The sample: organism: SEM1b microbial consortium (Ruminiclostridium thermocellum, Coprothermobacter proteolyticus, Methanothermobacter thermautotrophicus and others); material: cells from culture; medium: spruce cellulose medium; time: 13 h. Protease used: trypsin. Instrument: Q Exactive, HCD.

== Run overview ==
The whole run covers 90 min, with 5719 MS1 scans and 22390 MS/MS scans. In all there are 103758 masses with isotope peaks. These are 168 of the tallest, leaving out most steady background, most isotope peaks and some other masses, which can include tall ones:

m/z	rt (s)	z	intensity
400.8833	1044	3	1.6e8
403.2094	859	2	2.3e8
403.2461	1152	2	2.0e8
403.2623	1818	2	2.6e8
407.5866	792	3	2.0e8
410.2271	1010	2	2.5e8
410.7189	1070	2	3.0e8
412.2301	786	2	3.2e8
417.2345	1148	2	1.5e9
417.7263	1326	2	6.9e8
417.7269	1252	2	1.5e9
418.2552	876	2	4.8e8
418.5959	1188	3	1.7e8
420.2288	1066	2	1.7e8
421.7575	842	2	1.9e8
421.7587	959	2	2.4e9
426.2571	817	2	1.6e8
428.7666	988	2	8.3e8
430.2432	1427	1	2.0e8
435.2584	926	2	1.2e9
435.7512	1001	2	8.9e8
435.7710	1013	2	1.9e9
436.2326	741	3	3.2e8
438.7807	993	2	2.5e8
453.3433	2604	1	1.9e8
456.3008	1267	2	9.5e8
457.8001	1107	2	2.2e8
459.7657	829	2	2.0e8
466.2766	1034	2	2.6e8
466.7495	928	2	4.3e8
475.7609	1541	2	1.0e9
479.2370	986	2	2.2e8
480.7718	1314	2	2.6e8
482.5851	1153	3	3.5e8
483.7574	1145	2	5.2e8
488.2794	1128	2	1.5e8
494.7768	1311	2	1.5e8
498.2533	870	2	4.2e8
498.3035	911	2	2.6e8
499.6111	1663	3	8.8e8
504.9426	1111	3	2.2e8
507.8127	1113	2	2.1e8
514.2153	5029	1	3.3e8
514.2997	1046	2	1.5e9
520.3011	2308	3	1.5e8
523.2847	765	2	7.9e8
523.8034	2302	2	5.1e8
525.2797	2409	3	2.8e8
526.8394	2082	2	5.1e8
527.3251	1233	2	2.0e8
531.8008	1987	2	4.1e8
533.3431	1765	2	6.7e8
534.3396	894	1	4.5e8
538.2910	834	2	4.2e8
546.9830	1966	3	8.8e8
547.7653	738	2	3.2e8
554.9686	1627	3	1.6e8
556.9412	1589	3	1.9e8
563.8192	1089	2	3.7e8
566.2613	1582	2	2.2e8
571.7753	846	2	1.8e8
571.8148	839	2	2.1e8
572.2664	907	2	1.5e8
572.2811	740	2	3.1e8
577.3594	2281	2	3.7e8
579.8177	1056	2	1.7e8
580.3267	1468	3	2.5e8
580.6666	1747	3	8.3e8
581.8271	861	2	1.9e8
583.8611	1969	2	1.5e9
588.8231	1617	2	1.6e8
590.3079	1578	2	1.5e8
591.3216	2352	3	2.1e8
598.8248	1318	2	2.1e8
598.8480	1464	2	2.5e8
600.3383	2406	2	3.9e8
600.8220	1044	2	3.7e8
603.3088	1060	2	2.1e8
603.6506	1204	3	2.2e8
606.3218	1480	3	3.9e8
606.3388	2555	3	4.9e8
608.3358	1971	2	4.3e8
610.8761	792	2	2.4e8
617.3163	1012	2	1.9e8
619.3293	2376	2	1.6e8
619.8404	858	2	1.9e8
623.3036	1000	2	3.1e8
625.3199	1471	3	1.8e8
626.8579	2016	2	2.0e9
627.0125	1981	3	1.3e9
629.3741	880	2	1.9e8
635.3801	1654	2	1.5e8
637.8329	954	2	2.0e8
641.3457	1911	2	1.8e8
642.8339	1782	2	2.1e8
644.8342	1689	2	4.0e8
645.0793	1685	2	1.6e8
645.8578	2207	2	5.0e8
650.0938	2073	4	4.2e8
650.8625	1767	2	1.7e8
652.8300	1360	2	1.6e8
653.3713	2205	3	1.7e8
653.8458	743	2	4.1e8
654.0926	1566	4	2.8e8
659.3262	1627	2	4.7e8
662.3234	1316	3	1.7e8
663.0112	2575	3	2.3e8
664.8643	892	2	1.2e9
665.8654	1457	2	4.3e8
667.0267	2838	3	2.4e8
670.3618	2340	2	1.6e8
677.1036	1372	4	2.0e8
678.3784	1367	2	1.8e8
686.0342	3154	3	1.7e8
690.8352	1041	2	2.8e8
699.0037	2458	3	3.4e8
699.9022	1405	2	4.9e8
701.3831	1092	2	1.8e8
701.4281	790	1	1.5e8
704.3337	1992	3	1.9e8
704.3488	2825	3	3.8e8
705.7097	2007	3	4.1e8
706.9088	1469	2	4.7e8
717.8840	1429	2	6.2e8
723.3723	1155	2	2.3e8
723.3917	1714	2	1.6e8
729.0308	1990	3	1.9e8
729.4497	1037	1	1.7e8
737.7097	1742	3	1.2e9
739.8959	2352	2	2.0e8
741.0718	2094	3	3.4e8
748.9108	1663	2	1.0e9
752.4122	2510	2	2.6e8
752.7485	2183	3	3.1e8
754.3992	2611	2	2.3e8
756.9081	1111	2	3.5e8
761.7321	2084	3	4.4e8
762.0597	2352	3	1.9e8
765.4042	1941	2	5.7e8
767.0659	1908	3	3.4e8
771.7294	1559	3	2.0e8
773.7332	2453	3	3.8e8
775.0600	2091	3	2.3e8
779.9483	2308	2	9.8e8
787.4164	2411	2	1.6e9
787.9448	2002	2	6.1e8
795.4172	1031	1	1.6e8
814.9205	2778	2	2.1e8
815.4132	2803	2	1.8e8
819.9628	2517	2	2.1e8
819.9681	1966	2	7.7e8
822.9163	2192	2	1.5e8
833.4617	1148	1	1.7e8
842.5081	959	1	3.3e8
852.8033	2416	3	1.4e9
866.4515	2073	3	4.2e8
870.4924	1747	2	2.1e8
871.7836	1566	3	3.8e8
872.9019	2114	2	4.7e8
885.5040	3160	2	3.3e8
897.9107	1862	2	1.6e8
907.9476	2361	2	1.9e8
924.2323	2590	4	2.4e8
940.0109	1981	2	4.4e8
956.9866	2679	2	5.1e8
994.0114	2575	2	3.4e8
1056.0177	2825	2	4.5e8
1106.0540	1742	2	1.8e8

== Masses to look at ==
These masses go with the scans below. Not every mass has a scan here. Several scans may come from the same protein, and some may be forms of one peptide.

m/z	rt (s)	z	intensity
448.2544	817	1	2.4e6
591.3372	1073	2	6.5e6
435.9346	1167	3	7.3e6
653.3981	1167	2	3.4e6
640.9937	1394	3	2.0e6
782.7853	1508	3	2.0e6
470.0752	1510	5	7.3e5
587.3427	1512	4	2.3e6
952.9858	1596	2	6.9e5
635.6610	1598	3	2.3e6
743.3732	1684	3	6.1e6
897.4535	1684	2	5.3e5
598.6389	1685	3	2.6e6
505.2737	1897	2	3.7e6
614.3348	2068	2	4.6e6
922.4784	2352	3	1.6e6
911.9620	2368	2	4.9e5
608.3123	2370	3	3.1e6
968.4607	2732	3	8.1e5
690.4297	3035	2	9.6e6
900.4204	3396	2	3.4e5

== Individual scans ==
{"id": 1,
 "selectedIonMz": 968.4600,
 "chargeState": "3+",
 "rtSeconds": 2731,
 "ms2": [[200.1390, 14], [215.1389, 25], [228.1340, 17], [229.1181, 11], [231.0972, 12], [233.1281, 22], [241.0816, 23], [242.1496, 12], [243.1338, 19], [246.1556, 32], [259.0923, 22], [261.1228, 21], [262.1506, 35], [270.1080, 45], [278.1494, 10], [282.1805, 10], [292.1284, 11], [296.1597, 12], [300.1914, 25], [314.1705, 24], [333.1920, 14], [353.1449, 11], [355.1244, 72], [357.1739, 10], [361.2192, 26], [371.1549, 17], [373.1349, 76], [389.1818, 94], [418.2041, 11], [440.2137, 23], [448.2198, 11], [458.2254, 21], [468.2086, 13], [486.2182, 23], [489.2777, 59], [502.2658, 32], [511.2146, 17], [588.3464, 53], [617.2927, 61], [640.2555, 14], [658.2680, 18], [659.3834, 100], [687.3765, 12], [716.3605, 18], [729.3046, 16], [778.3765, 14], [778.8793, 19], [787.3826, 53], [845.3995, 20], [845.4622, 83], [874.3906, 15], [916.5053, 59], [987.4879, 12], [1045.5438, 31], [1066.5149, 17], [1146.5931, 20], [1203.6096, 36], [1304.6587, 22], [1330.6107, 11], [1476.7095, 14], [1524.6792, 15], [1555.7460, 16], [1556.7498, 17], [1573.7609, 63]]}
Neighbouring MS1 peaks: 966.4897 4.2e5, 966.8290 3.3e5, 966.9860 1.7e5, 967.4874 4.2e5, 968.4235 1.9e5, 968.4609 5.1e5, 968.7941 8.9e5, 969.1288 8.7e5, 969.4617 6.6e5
Best hit: EENIPYQIDVEPGDTGTEAWAVQVSR
Certainty: very strong
Next best: none close
Source protein: Peptidase M42 family protein (Cthe_0607, A3DD13, Acetivibrio thermocellus)
Annotated peaks:
200.1390 → int. NI-CO
228.1340 → int. NI
229.1181 → int. ID
231.0972 → a2
233.1281 → int. PY-CO
241.0816 → b2-H2O
242.1496 → int. QI
259.0923 → b2
261.1228 → int. PY
262.1506 → y2
270.1080 → int. PGD
292.1284 → int. YQ
355.1244 → b3-H2O
357.1739 → int. ENI
361.2192 → y3
371.1549 → int. PGDT
373.1349 → b3
389.1818 → int. PYQ
458.2254 → a4
468.2086 → b4-H2O
486.2182 → b4
489.2777 → y4
502.2658 → int. IPYQ
588.3464 → y5
617.2927 → int. PYQID
659.3834 → y6
716.3605 → int. PYQIDV
729.3046 → b6-NH3
778.3765 → y15-H2O^2+
778.8793 → y15-H2O^2+ M+1
787.3826 → y15^2+
845.4622 → y7
874.3906 → b7
916.5053 → y8
1045.5438 → y9
1146.5931 → y10
1203.6096 → y11
1304.6587 → y12
1330.6107 → b11
1476.7095 → y14
1555.7460 → y15-H2O
1556.7498 → y15-H2O M+1
1573.7609 → y15

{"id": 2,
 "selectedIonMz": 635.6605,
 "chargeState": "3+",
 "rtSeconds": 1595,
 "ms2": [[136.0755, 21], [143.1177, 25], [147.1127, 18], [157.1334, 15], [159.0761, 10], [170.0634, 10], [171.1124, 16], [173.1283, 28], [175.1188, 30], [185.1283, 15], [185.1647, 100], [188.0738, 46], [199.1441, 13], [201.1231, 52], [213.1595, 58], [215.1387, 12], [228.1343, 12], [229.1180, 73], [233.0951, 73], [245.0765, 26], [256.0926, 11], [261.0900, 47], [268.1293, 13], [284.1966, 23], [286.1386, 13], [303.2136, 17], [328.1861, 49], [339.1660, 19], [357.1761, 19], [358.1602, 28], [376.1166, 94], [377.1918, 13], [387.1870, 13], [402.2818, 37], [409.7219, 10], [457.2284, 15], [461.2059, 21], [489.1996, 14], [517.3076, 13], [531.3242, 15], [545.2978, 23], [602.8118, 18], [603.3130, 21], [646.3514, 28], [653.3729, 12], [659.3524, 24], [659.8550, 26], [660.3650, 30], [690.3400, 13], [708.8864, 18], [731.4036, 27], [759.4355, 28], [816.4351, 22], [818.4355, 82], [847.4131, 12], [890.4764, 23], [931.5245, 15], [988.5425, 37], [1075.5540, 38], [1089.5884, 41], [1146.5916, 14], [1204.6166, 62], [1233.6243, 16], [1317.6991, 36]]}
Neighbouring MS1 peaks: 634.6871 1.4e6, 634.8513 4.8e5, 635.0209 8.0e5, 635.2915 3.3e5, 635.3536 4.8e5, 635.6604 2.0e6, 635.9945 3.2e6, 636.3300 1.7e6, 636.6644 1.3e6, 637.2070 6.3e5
Best hit: MEDLVIDTGLSAEEVRK
Certainty: very strong
Next best: none close
Source protein: Peptidase M42 family protein (Cthe_0607, A3DD13, Acetivibrio thermocellus)
Annotated peaks:
143.1177 → int. GL-CO
147.1127 → y1
159.0761 → int. TG
171.1124 → int. GL
173.1283 → int. LS-CO
185.1647 → int. LV-CO
201.1231 → int. LS
213.1595 → int. LV
229.1180 → int. DL
233.0951 → a2
245.0765 → int. ED
261.0900 → b2
303.2136 → y2
328.1861 → int. DLV
358.1602 → int. EDL
376.1166 → b3
387.1870 → int. IDTG
402.2818 → y3
409.7219 → y7^2+
457.2284 → int. EDLV
461.2059 → a4
489.1996 → b4
531.3242 → y4
545.2978 → y10^2+
602.8118 → y11^2+
603.3130 → y11^2+ M+1
659.3524 → y12^2+
659.8550 → y12^2+ M+1
660.3650 → y5
708.8864 → y13^2+
731.4036 → y6
818.4355 → y7
931.5245 → y8
988.5425 → y9
1089.5884 → y10
1204.6166 → y11
1317.6991 → y12

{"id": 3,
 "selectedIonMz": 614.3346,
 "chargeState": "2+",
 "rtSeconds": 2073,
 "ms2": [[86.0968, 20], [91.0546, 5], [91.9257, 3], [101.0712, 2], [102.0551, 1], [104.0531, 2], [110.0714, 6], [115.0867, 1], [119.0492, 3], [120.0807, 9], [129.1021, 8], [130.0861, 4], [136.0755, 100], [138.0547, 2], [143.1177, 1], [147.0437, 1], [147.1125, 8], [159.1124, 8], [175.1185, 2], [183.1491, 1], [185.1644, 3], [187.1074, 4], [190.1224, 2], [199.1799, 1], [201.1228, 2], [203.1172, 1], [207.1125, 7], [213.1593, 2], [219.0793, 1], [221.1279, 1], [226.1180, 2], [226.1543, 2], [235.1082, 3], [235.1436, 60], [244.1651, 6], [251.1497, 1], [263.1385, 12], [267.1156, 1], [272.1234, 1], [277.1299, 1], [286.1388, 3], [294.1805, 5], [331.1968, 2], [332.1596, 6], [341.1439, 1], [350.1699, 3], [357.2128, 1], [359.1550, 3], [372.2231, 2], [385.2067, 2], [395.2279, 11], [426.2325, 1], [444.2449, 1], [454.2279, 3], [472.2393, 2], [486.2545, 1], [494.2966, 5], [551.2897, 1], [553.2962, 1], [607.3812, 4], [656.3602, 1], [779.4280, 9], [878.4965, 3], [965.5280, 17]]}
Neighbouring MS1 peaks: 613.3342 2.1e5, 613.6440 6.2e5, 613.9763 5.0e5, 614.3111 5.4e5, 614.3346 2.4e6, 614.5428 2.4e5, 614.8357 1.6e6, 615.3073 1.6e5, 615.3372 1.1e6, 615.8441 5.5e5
Best hit: YVSVGDIVTFK
Certainty: very strong
Next best: none close
Source protein: Peptidase M42 family protein (Cthe_0607, A3DD13, Acetivibrio thermocellus)
Annotated peaks:
86.0968 → immonium L/I
120.0807 → immonium F
129.1021 → y1-H2O
130.0861 → y1-NH3
136.0755 → immonium Y
147.1125 → y1
159.1124 → int. VS-CO
185.1644 → int. IV-CO
187.1074 → int. VS
201.1228 → int. VT
213.1593 → int. IV
235.1436 → a2
263.1385 → b2
272.1234 → int. VGD
286.1388 → int. GDI
294.1805 → y2
332.1596 → b3-H2O
350.1699 → b3
359.1550 → int. SVGD
385.2067 → int. VGDI
395.2279 → y3
494.2966 → y4
607.3812 → y5
779.4280 → y7
878.4965 → y8
965.5280 → y9

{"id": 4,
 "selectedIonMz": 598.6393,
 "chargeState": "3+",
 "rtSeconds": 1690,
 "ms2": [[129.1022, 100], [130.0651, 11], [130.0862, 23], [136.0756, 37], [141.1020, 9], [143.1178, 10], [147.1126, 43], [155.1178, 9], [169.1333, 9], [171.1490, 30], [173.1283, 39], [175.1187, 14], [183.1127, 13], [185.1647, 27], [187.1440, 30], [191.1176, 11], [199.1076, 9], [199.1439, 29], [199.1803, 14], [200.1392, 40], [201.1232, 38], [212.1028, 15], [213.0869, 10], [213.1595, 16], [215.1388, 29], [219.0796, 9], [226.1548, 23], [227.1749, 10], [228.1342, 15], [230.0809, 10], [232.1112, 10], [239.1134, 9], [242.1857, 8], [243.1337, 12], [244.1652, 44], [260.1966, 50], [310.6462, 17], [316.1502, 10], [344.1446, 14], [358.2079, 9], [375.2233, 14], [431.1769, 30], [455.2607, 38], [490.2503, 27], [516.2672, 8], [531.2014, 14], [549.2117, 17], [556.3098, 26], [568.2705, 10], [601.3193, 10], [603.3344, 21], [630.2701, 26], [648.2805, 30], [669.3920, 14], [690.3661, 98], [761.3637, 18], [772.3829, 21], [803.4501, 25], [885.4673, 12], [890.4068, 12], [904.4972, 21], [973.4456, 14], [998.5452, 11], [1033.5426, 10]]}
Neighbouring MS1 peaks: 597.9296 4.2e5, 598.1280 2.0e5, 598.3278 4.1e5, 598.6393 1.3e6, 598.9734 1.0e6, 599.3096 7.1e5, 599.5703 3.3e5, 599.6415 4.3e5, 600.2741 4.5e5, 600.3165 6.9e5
Best hit: YM(+15.99)HTVIETLSIDDIK
Certainty: very strong
Next best: none close
Source protein: Peptidase M42 family protein (Cthe_0607, A3DD13, Acetivibrio thermocellus)
Annotated peaks:
129.1022 → y1-H2O
130.0862 → y1-NH3
136.0756 → immonium Y
147.1126 → y1
242.1857 → y2-H2O
260.1966 → y2
316.1502 → int. SID
344.1446 → int. IDD
375.2233 → y3
431.1769 → int. SIDD
490.2503 → y4
531.2014 → b4-H2O
549.2117 → b4
603.3344 → y5
630.2701 → b5-H2O
648.2805 → b5
690.3661 → y6
761.3637 → b6
803.4501 → y7
890.4068 → b7
904.4972 → y8
973.4456 → b8-H2O
1033.5426 → y9

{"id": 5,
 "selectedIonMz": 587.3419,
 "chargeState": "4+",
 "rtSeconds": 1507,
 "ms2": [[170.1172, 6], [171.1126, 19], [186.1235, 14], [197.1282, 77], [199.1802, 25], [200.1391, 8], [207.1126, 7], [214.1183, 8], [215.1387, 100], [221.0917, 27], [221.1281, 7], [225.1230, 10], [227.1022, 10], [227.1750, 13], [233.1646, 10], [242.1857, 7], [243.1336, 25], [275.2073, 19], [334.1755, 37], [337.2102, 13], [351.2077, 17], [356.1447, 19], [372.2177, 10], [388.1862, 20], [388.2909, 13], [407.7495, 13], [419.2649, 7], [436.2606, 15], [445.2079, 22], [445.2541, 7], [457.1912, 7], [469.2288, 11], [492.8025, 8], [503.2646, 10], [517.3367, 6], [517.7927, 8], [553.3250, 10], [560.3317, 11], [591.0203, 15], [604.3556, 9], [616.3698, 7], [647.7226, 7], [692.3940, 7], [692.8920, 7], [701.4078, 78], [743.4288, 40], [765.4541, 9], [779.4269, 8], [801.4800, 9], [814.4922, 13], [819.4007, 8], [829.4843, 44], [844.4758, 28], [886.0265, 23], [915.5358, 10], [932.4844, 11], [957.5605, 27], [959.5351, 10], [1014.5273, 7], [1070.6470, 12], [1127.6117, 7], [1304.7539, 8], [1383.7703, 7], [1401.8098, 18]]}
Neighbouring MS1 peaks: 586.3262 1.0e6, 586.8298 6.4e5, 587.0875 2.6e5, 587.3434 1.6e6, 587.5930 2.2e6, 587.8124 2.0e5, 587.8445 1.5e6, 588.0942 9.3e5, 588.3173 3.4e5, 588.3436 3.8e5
Best hit: EIYGIIGAKPPHLLTPEEIKK
Certainty: very strong
Next best: none close
Source protein: Peptidase M42 family protein (Cthe_0607, A3DD13, Acetivibrio thermocellus)
Annotated peaks:
171.1126 → int. GI
199.1802 → int. II-CO
200.1391 → int. AK
215.1387 → a2
221.0917 → int. YG
225.1230 → b2-H2O
227.1022 → int. PE
227.1750 → int. II
242.1857 → int. IK
243.1336 → b2
275.2073 → y2
334.1755 → int. IYG
356.1447 → int. PEE
372.2177 → y6^2+
388.1862 → b3-H2O
388.2909 → y3
445.2079 → b4-H2O
445.2541 → int. PPHL
457.1912 → int. TPEE
469.2288 → int. PEEI
517.3367 → y4
553.3250 → y15^3+
591.0203 → y16^3+
604.3556 → y10^2+
647.7226 → y18^3+
692.8920 → y12-NH3^2+
701.4078 → y12^2+
743.4288 → y6
765.4541 → y13^2+
829.4843 → y15^2+
844.4758 → y7
886.0265 → y16^2+
957.5605 → y8
1070.6470 → y9
1304.7539 → y11
1401.8098 → y12

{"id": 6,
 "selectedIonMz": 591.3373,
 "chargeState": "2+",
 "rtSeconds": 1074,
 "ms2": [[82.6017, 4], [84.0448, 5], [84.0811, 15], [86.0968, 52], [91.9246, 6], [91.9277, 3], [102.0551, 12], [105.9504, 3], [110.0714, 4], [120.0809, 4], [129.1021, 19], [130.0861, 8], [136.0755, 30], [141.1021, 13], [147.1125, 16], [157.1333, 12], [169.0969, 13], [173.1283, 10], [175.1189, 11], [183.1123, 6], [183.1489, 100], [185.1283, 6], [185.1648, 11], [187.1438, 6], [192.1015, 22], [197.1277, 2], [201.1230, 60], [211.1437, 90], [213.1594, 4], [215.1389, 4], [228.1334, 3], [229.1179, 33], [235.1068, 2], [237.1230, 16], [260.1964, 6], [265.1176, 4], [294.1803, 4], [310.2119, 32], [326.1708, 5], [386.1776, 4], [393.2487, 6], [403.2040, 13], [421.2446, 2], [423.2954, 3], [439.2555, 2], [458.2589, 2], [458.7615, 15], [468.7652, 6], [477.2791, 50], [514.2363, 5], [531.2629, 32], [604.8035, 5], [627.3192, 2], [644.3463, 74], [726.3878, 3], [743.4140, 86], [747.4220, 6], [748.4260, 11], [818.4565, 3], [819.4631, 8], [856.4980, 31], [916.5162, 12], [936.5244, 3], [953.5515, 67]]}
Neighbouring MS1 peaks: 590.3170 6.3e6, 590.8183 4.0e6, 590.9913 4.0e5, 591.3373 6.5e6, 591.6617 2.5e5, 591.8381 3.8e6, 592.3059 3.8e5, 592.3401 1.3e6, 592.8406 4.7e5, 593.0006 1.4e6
Best hit: VEPLVLQNNR
Certainty: very strong
Next best: none close
Source protein: Peptidase M42 family protein (Cthe_0607, A3DD13, Acetivibrio thermocellus)
Annotated peaks:
84.0448 → immonium E-H2O
86.0968 → immonium L/I
102.0551 → immonium E
175.1189 → y1
183.1489 → int. PL-CO
185.1648 → int. LV-CO
201.1230 → a2
211.1437 → int. PL
213.1594 → int. LV
229.1179 → b2
310.2119 → int. PLV
326.1708 → b3
386.1776 → y3-NH3
403.2040 → y3
421.2446 → b4-H2O
423.2954 → int. PLVL
439.2555 → b4
468.7652 → y8-NH3^2+
477.2791 → y8^2+
514.2363 → y4-NH3
531.2629 → y4
627.3192 → y5-NH3
644.3463 → y5
726.3878 → y6-NH3
743.4140 → y6
856.4980 → y7
936.5244 → y8-NH3
953.5515 → y8

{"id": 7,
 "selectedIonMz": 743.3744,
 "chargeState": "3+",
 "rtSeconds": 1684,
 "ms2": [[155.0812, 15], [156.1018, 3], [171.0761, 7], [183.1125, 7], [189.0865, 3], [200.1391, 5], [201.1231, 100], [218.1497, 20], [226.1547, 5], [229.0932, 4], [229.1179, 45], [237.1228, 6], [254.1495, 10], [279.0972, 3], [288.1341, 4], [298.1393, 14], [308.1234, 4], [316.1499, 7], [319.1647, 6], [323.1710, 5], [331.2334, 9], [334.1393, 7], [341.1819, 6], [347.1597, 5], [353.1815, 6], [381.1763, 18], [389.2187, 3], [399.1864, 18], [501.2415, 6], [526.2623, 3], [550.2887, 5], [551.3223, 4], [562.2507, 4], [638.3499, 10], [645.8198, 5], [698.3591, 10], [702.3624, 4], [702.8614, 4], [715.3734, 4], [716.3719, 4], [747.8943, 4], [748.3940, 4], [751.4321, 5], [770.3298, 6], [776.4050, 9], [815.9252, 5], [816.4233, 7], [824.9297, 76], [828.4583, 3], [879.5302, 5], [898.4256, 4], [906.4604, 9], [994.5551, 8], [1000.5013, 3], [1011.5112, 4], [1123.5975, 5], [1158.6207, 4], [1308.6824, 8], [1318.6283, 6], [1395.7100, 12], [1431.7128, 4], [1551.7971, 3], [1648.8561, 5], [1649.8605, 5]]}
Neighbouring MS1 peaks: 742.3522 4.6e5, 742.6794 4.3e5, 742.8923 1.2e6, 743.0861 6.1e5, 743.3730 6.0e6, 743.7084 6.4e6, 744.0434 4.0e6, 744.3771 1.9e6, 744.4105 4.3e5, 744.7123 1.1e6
Best hit: DLSTYPGVSGQEDKLSGYIAK
Certainty: very strong
Next best: none close
Source protein: Peptidase M42 family protein (Cthe_0607, A3DD13, Acetivibrio thermocellus)
Annotated peaks:
155.0812 → int. PG
171.0761 → int. ST-H2O
189.0865 → int. ST
200.1391 → y2-H2O
201.1231 → a2
218.1497 → y2
229.1179 → b2
254.1495 → int. PGV
298.1393 → b3-H2O
308.1234 → int. SGY
316.1499 → b3
331.2334 → y3
341.1819 → int. PGVS
399.1864 → b4-H2O
526.2623 → int. PGVSGQ
551.3223 → y5
562.2507 → b5-H2O
638.3499 → y6
698.3591 → y13^2+
747.8943 → y14^2+
748.3940 → y14^2+ M+1
751.4321 → y7
776.4050 → y15^2+
815.9252 → y16-H2O^2+
816.4233 → y16-NH3^2+
824.9297 → y16^2+
879.5302 → y8
906.4604 → y17^2+
994.5551 → y9
1000.5013 → y19^2+
1123.5975 → y10
1308.6824 → y12
1395.7100 → y13
1551.7971 → y15
1648.8561 → y16
1649.8605 → y16 M+1

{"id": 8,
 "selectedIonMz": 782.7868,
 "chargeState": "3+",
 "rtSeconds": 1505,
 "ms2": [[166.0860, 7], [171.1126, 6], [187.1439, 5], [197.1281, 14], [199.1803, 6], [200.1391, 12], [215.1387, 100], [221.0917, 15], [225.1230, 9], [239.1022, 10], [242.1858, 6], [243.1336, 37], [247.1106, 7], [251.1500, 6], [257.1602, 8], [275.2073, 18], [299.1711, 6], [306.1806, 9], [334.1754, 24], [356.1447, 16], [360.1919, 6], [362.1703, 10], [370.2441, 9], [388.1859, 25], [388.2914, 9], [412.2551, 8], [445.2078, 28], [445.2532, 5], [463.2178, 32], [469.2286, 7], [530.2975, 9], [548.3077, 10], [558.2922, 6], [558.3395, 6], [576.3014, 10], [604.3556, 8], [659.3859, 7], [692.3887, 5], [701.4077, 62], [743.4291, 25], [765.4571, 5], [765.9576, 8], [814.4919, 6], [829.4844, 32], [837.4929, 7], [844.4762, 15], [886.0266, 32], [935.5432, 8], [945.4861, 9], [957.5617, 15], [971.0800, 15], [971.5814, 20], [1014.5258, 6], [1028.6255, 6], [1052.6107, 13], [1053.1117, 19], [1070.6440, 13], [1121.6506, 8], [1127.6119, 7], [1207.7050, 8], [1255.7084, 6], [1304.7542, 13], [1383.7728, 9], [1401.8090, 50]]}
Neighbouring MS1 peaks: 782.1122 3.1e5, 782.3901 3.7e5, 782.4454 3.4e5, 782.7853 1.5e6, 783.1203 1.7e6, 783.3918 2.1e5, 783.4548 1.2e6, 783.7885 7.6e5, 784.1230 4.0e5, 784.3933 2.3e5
The same neutral mass as scan 5, at another charge and at about the same time. Shared peaks include that scan's y9, y10^2+, y11, y12, y12^2+, y13^2+, y15^2+ and y16^2+.
Best hit: EIYGIIGAKPPHLLTPEEIKK
Certainty: very strong
Next best: none close
Source protein: Peptidase M42 family protein (Cthe_0607, A3DD13, Acetivibrio thermocellus)
Annotated peaks:
171.1126 → int. GI
200.1391 → int. AK
215.1387 → a2
221.0917 → int. YG
225.1230 → b2-H2O
242.1858 → int. IK
243.1336 → b2
251.1500 → int. HL
257.1602 → int. GAK
275.2073 → y2
334.1754 → int. IYG
356.1447 → int. PEE
370.2441 → int. IGAK
388.1859 → b3-H2O
388.2914 → y3
445.2078 → b4-H2O
445.2532 → int. PPHL
463.2178 → b4
469.2286 → int. PEEI
548.3077 → a5
558.2922 → b5-H2O
558.3395 → int. PPHLL
576.3014 → b5
604.3556 → y10^2+
659.3859 → int. PPHLLT
701.4077 → y12^2+
743.4291 → y6
765.4571 → y13^2+
765.9576 → y13^2+ M+1
829.4844 → y15^2+
844.4762 → y7
886.0266 → y16^2+
957.5617 → y8
971.0800 → y18^2+
971.5814 → y18^2+ M+1
1052.6107 → y19^2+
1053.1117 → y19^2+ M+1
1070.6440 → y9
1207.7050 → y10
1304.7542 → y11
1401.8090 → y12

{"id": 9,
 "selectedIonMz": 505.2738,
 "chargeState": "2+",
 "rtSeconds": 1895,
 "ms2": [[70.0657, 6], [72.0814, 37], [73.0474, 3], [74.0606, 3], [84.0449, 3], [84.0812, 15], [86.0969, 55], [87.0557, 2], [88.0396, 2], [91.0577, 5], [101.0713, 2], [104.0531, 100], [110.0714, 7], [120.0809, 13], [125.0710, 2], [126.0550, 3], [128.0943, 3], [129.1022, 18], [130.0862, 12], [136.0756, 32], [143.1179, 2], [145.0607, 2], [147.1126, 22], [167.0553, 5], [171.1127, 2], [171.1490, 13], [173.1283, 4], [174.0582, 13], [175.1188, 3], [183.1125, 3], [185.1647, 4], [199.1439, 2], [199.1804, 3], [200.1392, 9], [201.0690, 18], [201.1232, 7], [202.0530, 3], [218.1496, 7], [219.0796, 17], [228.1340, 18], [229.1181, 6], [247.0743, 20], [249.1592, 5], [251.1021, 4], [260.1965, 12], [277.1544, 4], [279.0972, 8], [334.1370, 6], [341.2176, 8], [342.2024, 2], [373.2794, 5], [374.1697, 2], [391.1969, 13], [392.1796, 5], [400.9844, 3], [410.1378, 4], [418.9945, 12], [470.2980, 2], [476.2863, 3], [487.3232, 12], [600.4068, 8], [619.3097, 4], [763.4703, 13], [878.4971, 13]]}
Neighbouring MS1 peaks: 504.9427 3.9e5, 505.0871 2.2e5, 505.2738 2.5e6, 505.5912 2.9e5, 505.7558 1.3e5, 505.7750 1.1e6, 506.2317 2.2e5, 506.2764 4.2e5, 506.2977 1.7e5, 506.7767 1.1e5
Best hit: MDYINILK
Certainty: very strong
Next best: none close
Source protein: Peptidase M42 family protein (Cthe_0607, A3DD13, Acetivibrio thermocellus)
Annotated peaks:
84.0812 → immonium K-NH3
86.0969 → immonium L/I
87.0557 → immonium N
88.0396 → immonium D
104.0531 → immonium M
129.1022 → y1-H2O
130.0862 → y1-NH3
136.0756 → immonium Y
147.1126 → y1
200.1392 → int. IN-CO
219.0796 → a2
228.1340 → int. IN
247.0743 → b2
249.1592 → int. YI-CO
251.1021 → int. DY-CO
260.1965 → y2
277.1544 → int. YI
279.0972 → int. DY
341.2176 → int. INI
373.2794 → y3
391.1969 → int. YIN
392.1796 → int. DYI
410.1378 → b3
470.2980 → y4-NH3
487.3232 → y4
600.4068 → y5
763.4703 → y6
878.4971 → y7

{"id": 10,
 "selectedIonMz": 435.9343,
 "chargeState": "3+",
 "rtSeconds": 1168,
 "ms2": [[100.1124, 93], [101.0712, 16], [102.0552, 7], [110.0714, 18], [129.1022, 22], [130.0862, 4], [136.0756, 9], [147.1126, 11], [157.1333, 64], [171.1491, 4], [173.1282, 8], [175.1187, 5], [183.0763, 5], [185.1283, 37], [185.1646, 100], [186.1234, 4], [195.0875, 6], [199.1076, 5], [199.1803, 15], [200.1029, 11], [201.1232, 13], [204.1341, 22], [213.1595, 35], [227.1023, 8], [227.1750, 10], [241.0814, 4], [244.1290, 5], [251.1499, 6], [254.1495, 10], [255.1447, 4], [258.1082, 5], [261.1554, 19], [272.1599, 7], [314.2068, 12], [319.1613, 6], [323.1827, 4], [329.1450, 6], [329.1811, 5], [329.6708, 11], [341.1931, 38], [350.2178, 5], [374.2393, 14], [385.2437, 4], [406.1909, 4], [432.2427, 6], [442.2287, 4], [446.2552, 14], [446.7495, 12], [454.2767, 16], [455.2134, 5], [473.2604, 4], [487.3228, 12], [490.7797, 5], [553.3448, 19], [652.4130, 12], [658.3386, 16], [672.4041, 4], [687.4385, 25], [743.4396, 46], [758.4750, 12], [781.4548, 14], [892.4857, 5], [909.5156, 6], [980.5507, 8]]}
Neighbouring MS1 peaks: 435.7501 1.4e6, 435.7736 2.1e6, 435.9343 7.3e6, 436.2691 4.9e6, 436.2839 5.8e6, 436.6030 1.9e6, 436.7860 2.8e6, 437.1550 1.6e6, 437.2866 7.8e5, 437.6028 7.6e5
Best hit: VLLAQEVVIHGK
Certainty: very strong
Next best: none close
Source protein: Peptidase M42 family protein (Cthe_0607, A3DD13, Acetivibrio thermocellus)
Annotated peaks:
101.0712 → immonium Q
102.0552 → immonium E
110.0714 → immonium H
129.1022 → y1-H2O
130.0862 → y1-NH3
147.1126 → y1
185.1646 → a2
186.1234 → y2-H2O
204.1341 → y2
213.1595 → b2
323.1827 → y3-H2O
329.1450 → int. AQE
341.1931 → y3
350.2178 → int. VIH
442.2287 → int. LAQE
446.2552 → y8-H2O^2+
446.7495 → y8-NH3^2+
454.2767 → y4
490.7797 → y9^2+
553.3448 → y5
652.4130 → y6
781.4548 → y7
892.4857 → y8-NH3
909.5156 → y8
980.5507 → y9

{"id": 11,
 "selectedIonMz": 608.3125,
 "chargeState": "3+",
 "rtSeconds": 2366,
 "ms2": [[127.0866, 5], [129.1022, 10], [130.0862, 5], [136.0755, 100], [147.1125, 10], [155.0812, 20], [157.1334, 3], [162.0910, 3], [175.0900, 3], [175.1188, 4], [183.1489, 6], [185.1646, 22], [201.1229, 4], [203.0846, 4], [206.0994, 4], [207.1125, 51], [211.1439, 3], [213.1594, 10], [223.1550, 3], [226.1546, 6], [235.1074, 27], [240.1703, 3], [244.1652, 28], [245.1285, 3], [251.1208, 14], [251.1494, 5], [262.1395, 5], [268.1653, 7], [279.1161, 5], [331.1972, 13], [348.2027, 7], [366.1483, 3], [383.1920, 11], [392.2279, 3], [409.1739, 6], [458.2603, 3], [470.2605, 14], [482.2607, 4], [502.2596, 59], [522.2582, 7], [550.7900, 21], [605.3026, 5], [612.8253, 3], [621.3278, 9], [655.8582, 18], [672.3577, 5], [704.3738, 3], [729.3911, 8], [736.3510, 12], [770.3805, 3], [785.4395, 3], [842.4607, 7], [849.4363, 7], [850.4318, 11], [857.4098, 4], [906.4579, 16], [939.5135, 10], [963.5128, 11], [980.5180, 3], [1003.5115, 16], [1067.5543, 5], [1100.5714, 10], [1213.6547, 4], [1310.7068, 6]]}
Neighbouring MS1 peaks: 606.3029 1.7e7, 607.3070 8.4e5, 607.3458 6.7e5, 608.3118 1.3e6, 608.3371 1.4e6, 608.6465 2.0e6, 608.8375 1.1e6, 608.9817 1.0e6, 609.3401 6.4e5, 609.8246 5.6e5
Best hit: YAMFPLHLNEYLSPK
Certainty: very strong
Next best: none close
Source protein: Uroporphyrinogen decarboxylase (URO-D) domain-containing protein (TEPIRE1_0336, U4QIK4, Tepidanaerobacter acetatoxydans)
Annotated peaks:
129.1022 → y1-H2O
130.0862 → y1-NH3
136.0755 → immonium Y
147.1125 → y1
175.0900 → int. AM-CO
183.1489 → int. PL-CO
201.1229 → int. LS
203.0846 → int. AM
207.1125 → a2
211.1439 → int. PL
223.1550 → int. LH-CO
226.1546 → y2-H2O
235.1074 → b2
244.1652 → y2
245.1285 → int. FP
251.1208 → int. MF-CO
251.1494 → int. LH
279.1161 → int. MF
331.1972 → y3
348.2027 → int. PLH
366.1483 → b3
482.2607 → y8^2+
550.7900 → y9^2+
655.8582 → y11^2+
704.3738 → int. PLHLNE
729.3911 → y12^2+
850.4318 → y7
963.5128 → y8
1100.5714 → y9
1213.6547 → y10
1310.7068 → y11
Further peaks fit a co-eluting peptide: VLPGIDVLM(+15.99)DK/2 at m/z 608.34, with b2 213.1594, y2 262.1395, y3 409.1739, y4 522.2582, y5 621.3278, y6 736.3510, y7 849.4363, y8 906.4579, y9 1003.5115

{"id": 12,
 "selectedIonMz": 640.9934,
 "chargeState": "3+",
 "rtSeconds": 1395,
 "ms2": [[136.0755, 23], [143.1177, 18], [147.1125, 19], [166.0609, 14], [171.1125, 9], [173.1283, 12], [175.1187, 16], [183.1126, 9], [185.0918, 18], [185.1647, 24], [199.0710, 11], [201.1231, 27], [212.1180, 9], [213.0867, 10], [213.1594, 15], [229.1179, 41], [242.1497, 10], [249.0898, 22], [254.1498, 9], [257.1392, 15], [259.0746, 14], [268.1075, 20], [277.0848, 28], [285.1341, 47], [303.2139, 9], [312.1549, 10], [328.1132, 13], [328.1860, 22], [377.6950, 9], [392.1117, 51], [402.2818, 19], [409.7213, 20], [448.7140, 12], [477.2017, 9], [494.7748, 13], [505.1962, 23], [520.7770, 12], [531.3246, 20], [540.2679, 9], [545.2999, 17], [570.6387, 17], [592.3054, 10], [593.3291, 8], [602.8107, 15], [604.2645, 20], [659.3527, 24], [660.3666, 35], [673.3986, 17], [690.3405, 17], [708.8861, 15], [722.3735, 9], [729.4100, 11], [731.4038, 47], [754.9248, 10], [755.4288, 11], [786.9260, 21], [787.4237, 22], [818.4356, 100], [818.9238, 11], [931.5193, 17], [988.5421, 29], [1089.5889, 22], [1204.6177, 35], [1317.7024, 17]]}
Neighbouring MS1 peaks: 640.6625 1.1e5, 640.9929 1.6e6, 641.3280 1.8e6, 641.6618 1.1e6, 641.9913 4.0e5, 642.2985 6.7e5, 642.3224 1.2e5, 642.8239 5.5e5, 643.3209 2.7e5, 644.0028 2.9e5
Against scan 2, the neutral mass is about 16.00 Da heavier. Recurring here: scan 2's y9, y10, y10^2+, y11, y11^2+, y12, y12^2+ and y13^2+. Shifted by that mass: that scan's b2 to 277.0848, b3 to 392.1117, b4 to 505.1962.
Best hit: M(+15.99)EDLVIDTGLSAEEVRK
Certainty: very strong
Next best: none close
Source protein: Peptidase M42 family protein (Cthe_0607, A3DD13, Acetivibrio thermocellus)
Annotated peaks:
143.1177 → int. GL-CO
147.1125 → y1
171.1125 → int. GL
173.1283 → int. LS-CO
183.1126 → int. LS-H2O
185.1647 → int. LV-CO
201.1231 → int. LS
213.0867 → b2-CH4SO
213.1594 → int. LV
229.1179 → int. DL
249.0898 → a2
259.0746 → b2-H2O
277.0848 → b2
303.2139 → y2
328.1132 → b3-CH4SO
328.1860 → int. DLV
392.1117 → b3
402.2818 → y3
409.7213 → y7^2+
477.2017 → a4
494.7748 → y9^2+
505.1962 → b4
531.3246 → y4
540.2679 → b5-CH4SO
545.2999 → y10^2+
602.8107 → y11^2+
604.2645 → b5
659.3527 → y12^2+
660.3666 → y5
708.8861 → y13^2+
731.4038 → y6
818.4356 → y7
931.5193 → y8
988.5421 → y9
1089.5889 → y10
1204.6177 → y11
1317.7024 → y12

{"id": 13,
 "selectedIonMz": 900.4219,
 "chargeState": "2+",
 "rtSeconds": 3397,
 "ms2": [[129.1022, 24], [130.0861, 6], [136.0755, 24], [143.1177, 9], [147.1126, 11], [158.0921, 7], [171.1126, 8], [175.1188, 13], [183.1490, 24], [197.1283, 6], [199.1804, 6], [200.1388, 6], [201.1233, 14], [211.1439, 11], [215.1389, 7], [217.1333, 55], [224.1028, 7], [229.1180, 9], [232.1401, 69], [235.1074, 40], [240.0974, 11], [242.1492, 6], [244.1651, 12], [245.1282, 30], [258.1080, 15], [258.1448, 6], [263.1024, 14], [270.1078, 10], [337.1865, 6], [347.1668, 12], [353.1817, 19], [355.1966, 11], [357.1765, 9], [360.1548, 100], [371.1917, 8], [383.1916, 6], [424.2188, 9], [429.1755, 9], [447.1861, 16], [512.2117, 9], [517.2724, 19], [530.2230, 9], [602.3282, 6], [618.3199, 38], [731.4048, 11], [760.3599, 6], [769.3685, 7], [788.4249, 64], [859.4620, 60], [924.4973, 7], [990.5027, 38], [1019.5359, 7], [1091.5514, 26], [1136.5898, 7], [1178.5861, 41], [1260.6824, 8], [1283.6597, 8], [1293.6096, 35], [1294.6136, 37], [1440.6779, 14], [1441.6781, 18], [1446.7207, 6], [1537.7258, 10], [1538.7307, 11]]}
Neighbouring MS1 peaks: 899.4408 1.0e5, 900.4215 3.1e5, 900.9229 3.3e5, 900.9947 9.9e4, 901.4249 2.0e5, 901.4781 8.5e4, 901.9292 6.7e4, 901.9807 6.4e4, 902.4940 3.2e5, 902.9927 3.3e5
Best hit: no confident match

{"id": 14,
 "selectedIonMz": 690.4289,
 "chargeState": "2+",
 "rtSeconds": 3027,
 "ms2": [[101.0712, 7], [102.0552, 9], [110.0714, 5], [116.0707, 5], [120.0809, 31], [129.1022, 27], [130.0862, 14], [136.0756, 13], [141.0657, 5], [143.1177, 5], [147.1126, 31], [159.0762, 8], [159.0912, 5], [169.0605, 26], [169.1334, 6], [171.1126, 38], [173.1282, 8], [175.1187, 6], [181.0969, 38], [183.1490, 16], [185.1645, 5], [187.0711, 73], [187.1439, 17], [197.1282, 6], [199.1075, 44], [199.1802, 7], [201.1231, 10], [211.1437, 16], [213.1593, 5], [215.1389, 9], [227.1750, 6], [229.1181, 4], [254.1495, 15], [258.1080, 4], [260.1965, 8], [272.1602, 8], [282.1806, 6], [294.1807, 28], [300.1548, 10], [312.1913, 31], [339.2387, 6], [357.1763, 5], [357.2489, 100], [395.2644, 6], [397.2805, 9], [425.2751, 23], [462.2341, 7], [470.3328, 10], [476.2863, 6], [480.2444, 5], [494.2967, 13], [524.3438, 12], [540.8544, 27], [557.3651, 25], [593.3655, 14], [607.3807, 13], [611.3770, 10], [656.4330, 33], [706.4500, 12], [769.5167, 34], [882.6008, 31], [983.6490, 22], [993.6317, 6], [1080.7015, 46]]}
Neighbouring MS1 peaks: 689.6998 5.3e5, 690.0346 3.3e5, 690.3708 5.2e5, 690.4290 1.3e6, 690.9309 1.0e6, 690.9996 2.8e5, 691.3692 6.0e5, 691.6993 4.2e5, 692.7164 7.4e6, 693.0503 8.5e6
Best hit: EGIPTLLVSIPLK
Certainty: very strong
Next best: none close
Source protein: Peptidase M42 family protein (Cthe_0607, A3DD13, Acetivibrio thermocellus)
Annotated peaks:
102.0552 → a1
129.1022 → y1-H2O
130.0862 → y1-NH3
143.1177 → int. GI-CO
147.1126 → y1
159.0762 → a2
169.0605 → b2-H2O
171.1126 → int. GI
173.1282 → int. SI-CO
181.0969 → int. PT-H2O
183.1490 → int. IP-CO
185.1645 → int. LV-CO
187.0711 → b2
187.1439 → int. TL-CO
197.1282 → int. TL-H2O
199.1075 → int. PT
199.1802 → int. LL-CO
201.1231 → int. SI
211.1437 → int. IP
213.1593 → int. LV
215.1389 → int. TL
227.1750 → int. LL
260.1965 → y2
272.1602 → a3
294.1807 → int. IPT-H2O
300.1548 → b3
312.1913 → int. IPT
339.2387 → y3-H2O
357.2489 → y3
425.2751 → int. IPTL
470.3328 → y4
480.2444 → b5-H2O
524.3438 → int. PTLLV
540.8544 → y10^2+
557.3651 → y5
611.3770 → int. PTLLVS
656.4330 → y6
769.5167 → y7
882.6008 → y8
983.6490 → y9
1080.7015 → y10

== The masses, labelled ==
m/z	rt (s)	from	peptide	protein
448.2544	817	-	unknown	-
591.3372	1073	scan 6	VEPLVLQNNR	Peptidase M42 family protein (A3DD13)
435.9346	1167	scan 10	VLLAQEVVIHGK	Peptidase M42 family protein (A3DD13)
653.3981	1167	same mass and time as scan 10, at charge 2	VLLAQEVVIHGK	Peptidase M42 family protein (A3DD13)
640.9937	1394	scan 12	M(+15.99)EDLVIDTGLSAEEVRK	Peptidase M42 family protein (A3DD13)
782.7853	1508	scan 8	EIYGIIGAKPPHLLTPEEIKK	Peptidase M42 family protein (A3DD13)
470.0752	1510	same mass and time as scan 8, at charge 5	EIYGIIGAKPPHLLTPEEIKK	Peptidase M42 family protein (A3DD13)
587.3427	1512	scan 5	EIYGIIGAKPPHLLTPEEIKK	Peptidase M42 family protein (A3DD13)
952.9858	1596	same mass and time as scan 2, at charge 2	MEDLVIDTGLSAEEVRK	Peptidase M42 family protein (A3DD13)
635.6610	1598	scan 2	MEDLVIDTGLSAEEVRK	Peptidase M42 family protein (A3DD13)
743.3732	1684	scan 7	DLSTYPGVSGQEDKLSGYIAK	Peptidase M42 family protein (A3DD13)
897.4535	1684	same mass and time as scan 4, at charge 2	YM(+15.99)HTVIETLSIDDIK	Peptidase M42 family protein (A3DD13)
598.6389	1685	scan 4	YM(+15.99)HTVIETLSIDDIK	Peptidase M42 family protein (A3DD13)
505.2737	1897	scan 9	MDYINILK	Peptidase M42 family protein (A3DD13)
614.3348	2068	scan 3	YVSVGDIVTFK	Peptidase M42 family protein (A3DD13)
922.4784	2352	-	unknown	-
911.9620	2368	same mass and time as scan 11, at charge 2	YAMFPLHLNEYLSPK	Uroporphyrinogen decarboxylase (URO-D) domain-containing protein (U4QIK4)
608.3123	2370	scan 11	YAMFPLHLNEYLSPK	Uroporphyrinogen decarboxylase (URO-D) domain-containing protein (U4QIK4)
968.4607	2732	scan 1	EENIPYQIDVEPGDTGTEAWAVQVSR	Peptidase M42 family protein (A3DD13)
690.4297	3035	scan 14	EGIPTLLVSIPLK	Peptidase M42 family protein (A3DD13)
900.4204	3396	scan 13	unknown	-

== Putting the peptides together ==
- Scans 1, 2, 3, 4, 5, 6, 7, 8, 9, 10, 12 and 14: 10 peptides of Peptidase M42 family protein (Cthe_0607, A3DD13, Acetivibrio thermocellus). These scans cover residues 1-29, 95-106, 108-128, 132-169 and 274-327 of its 349 residues.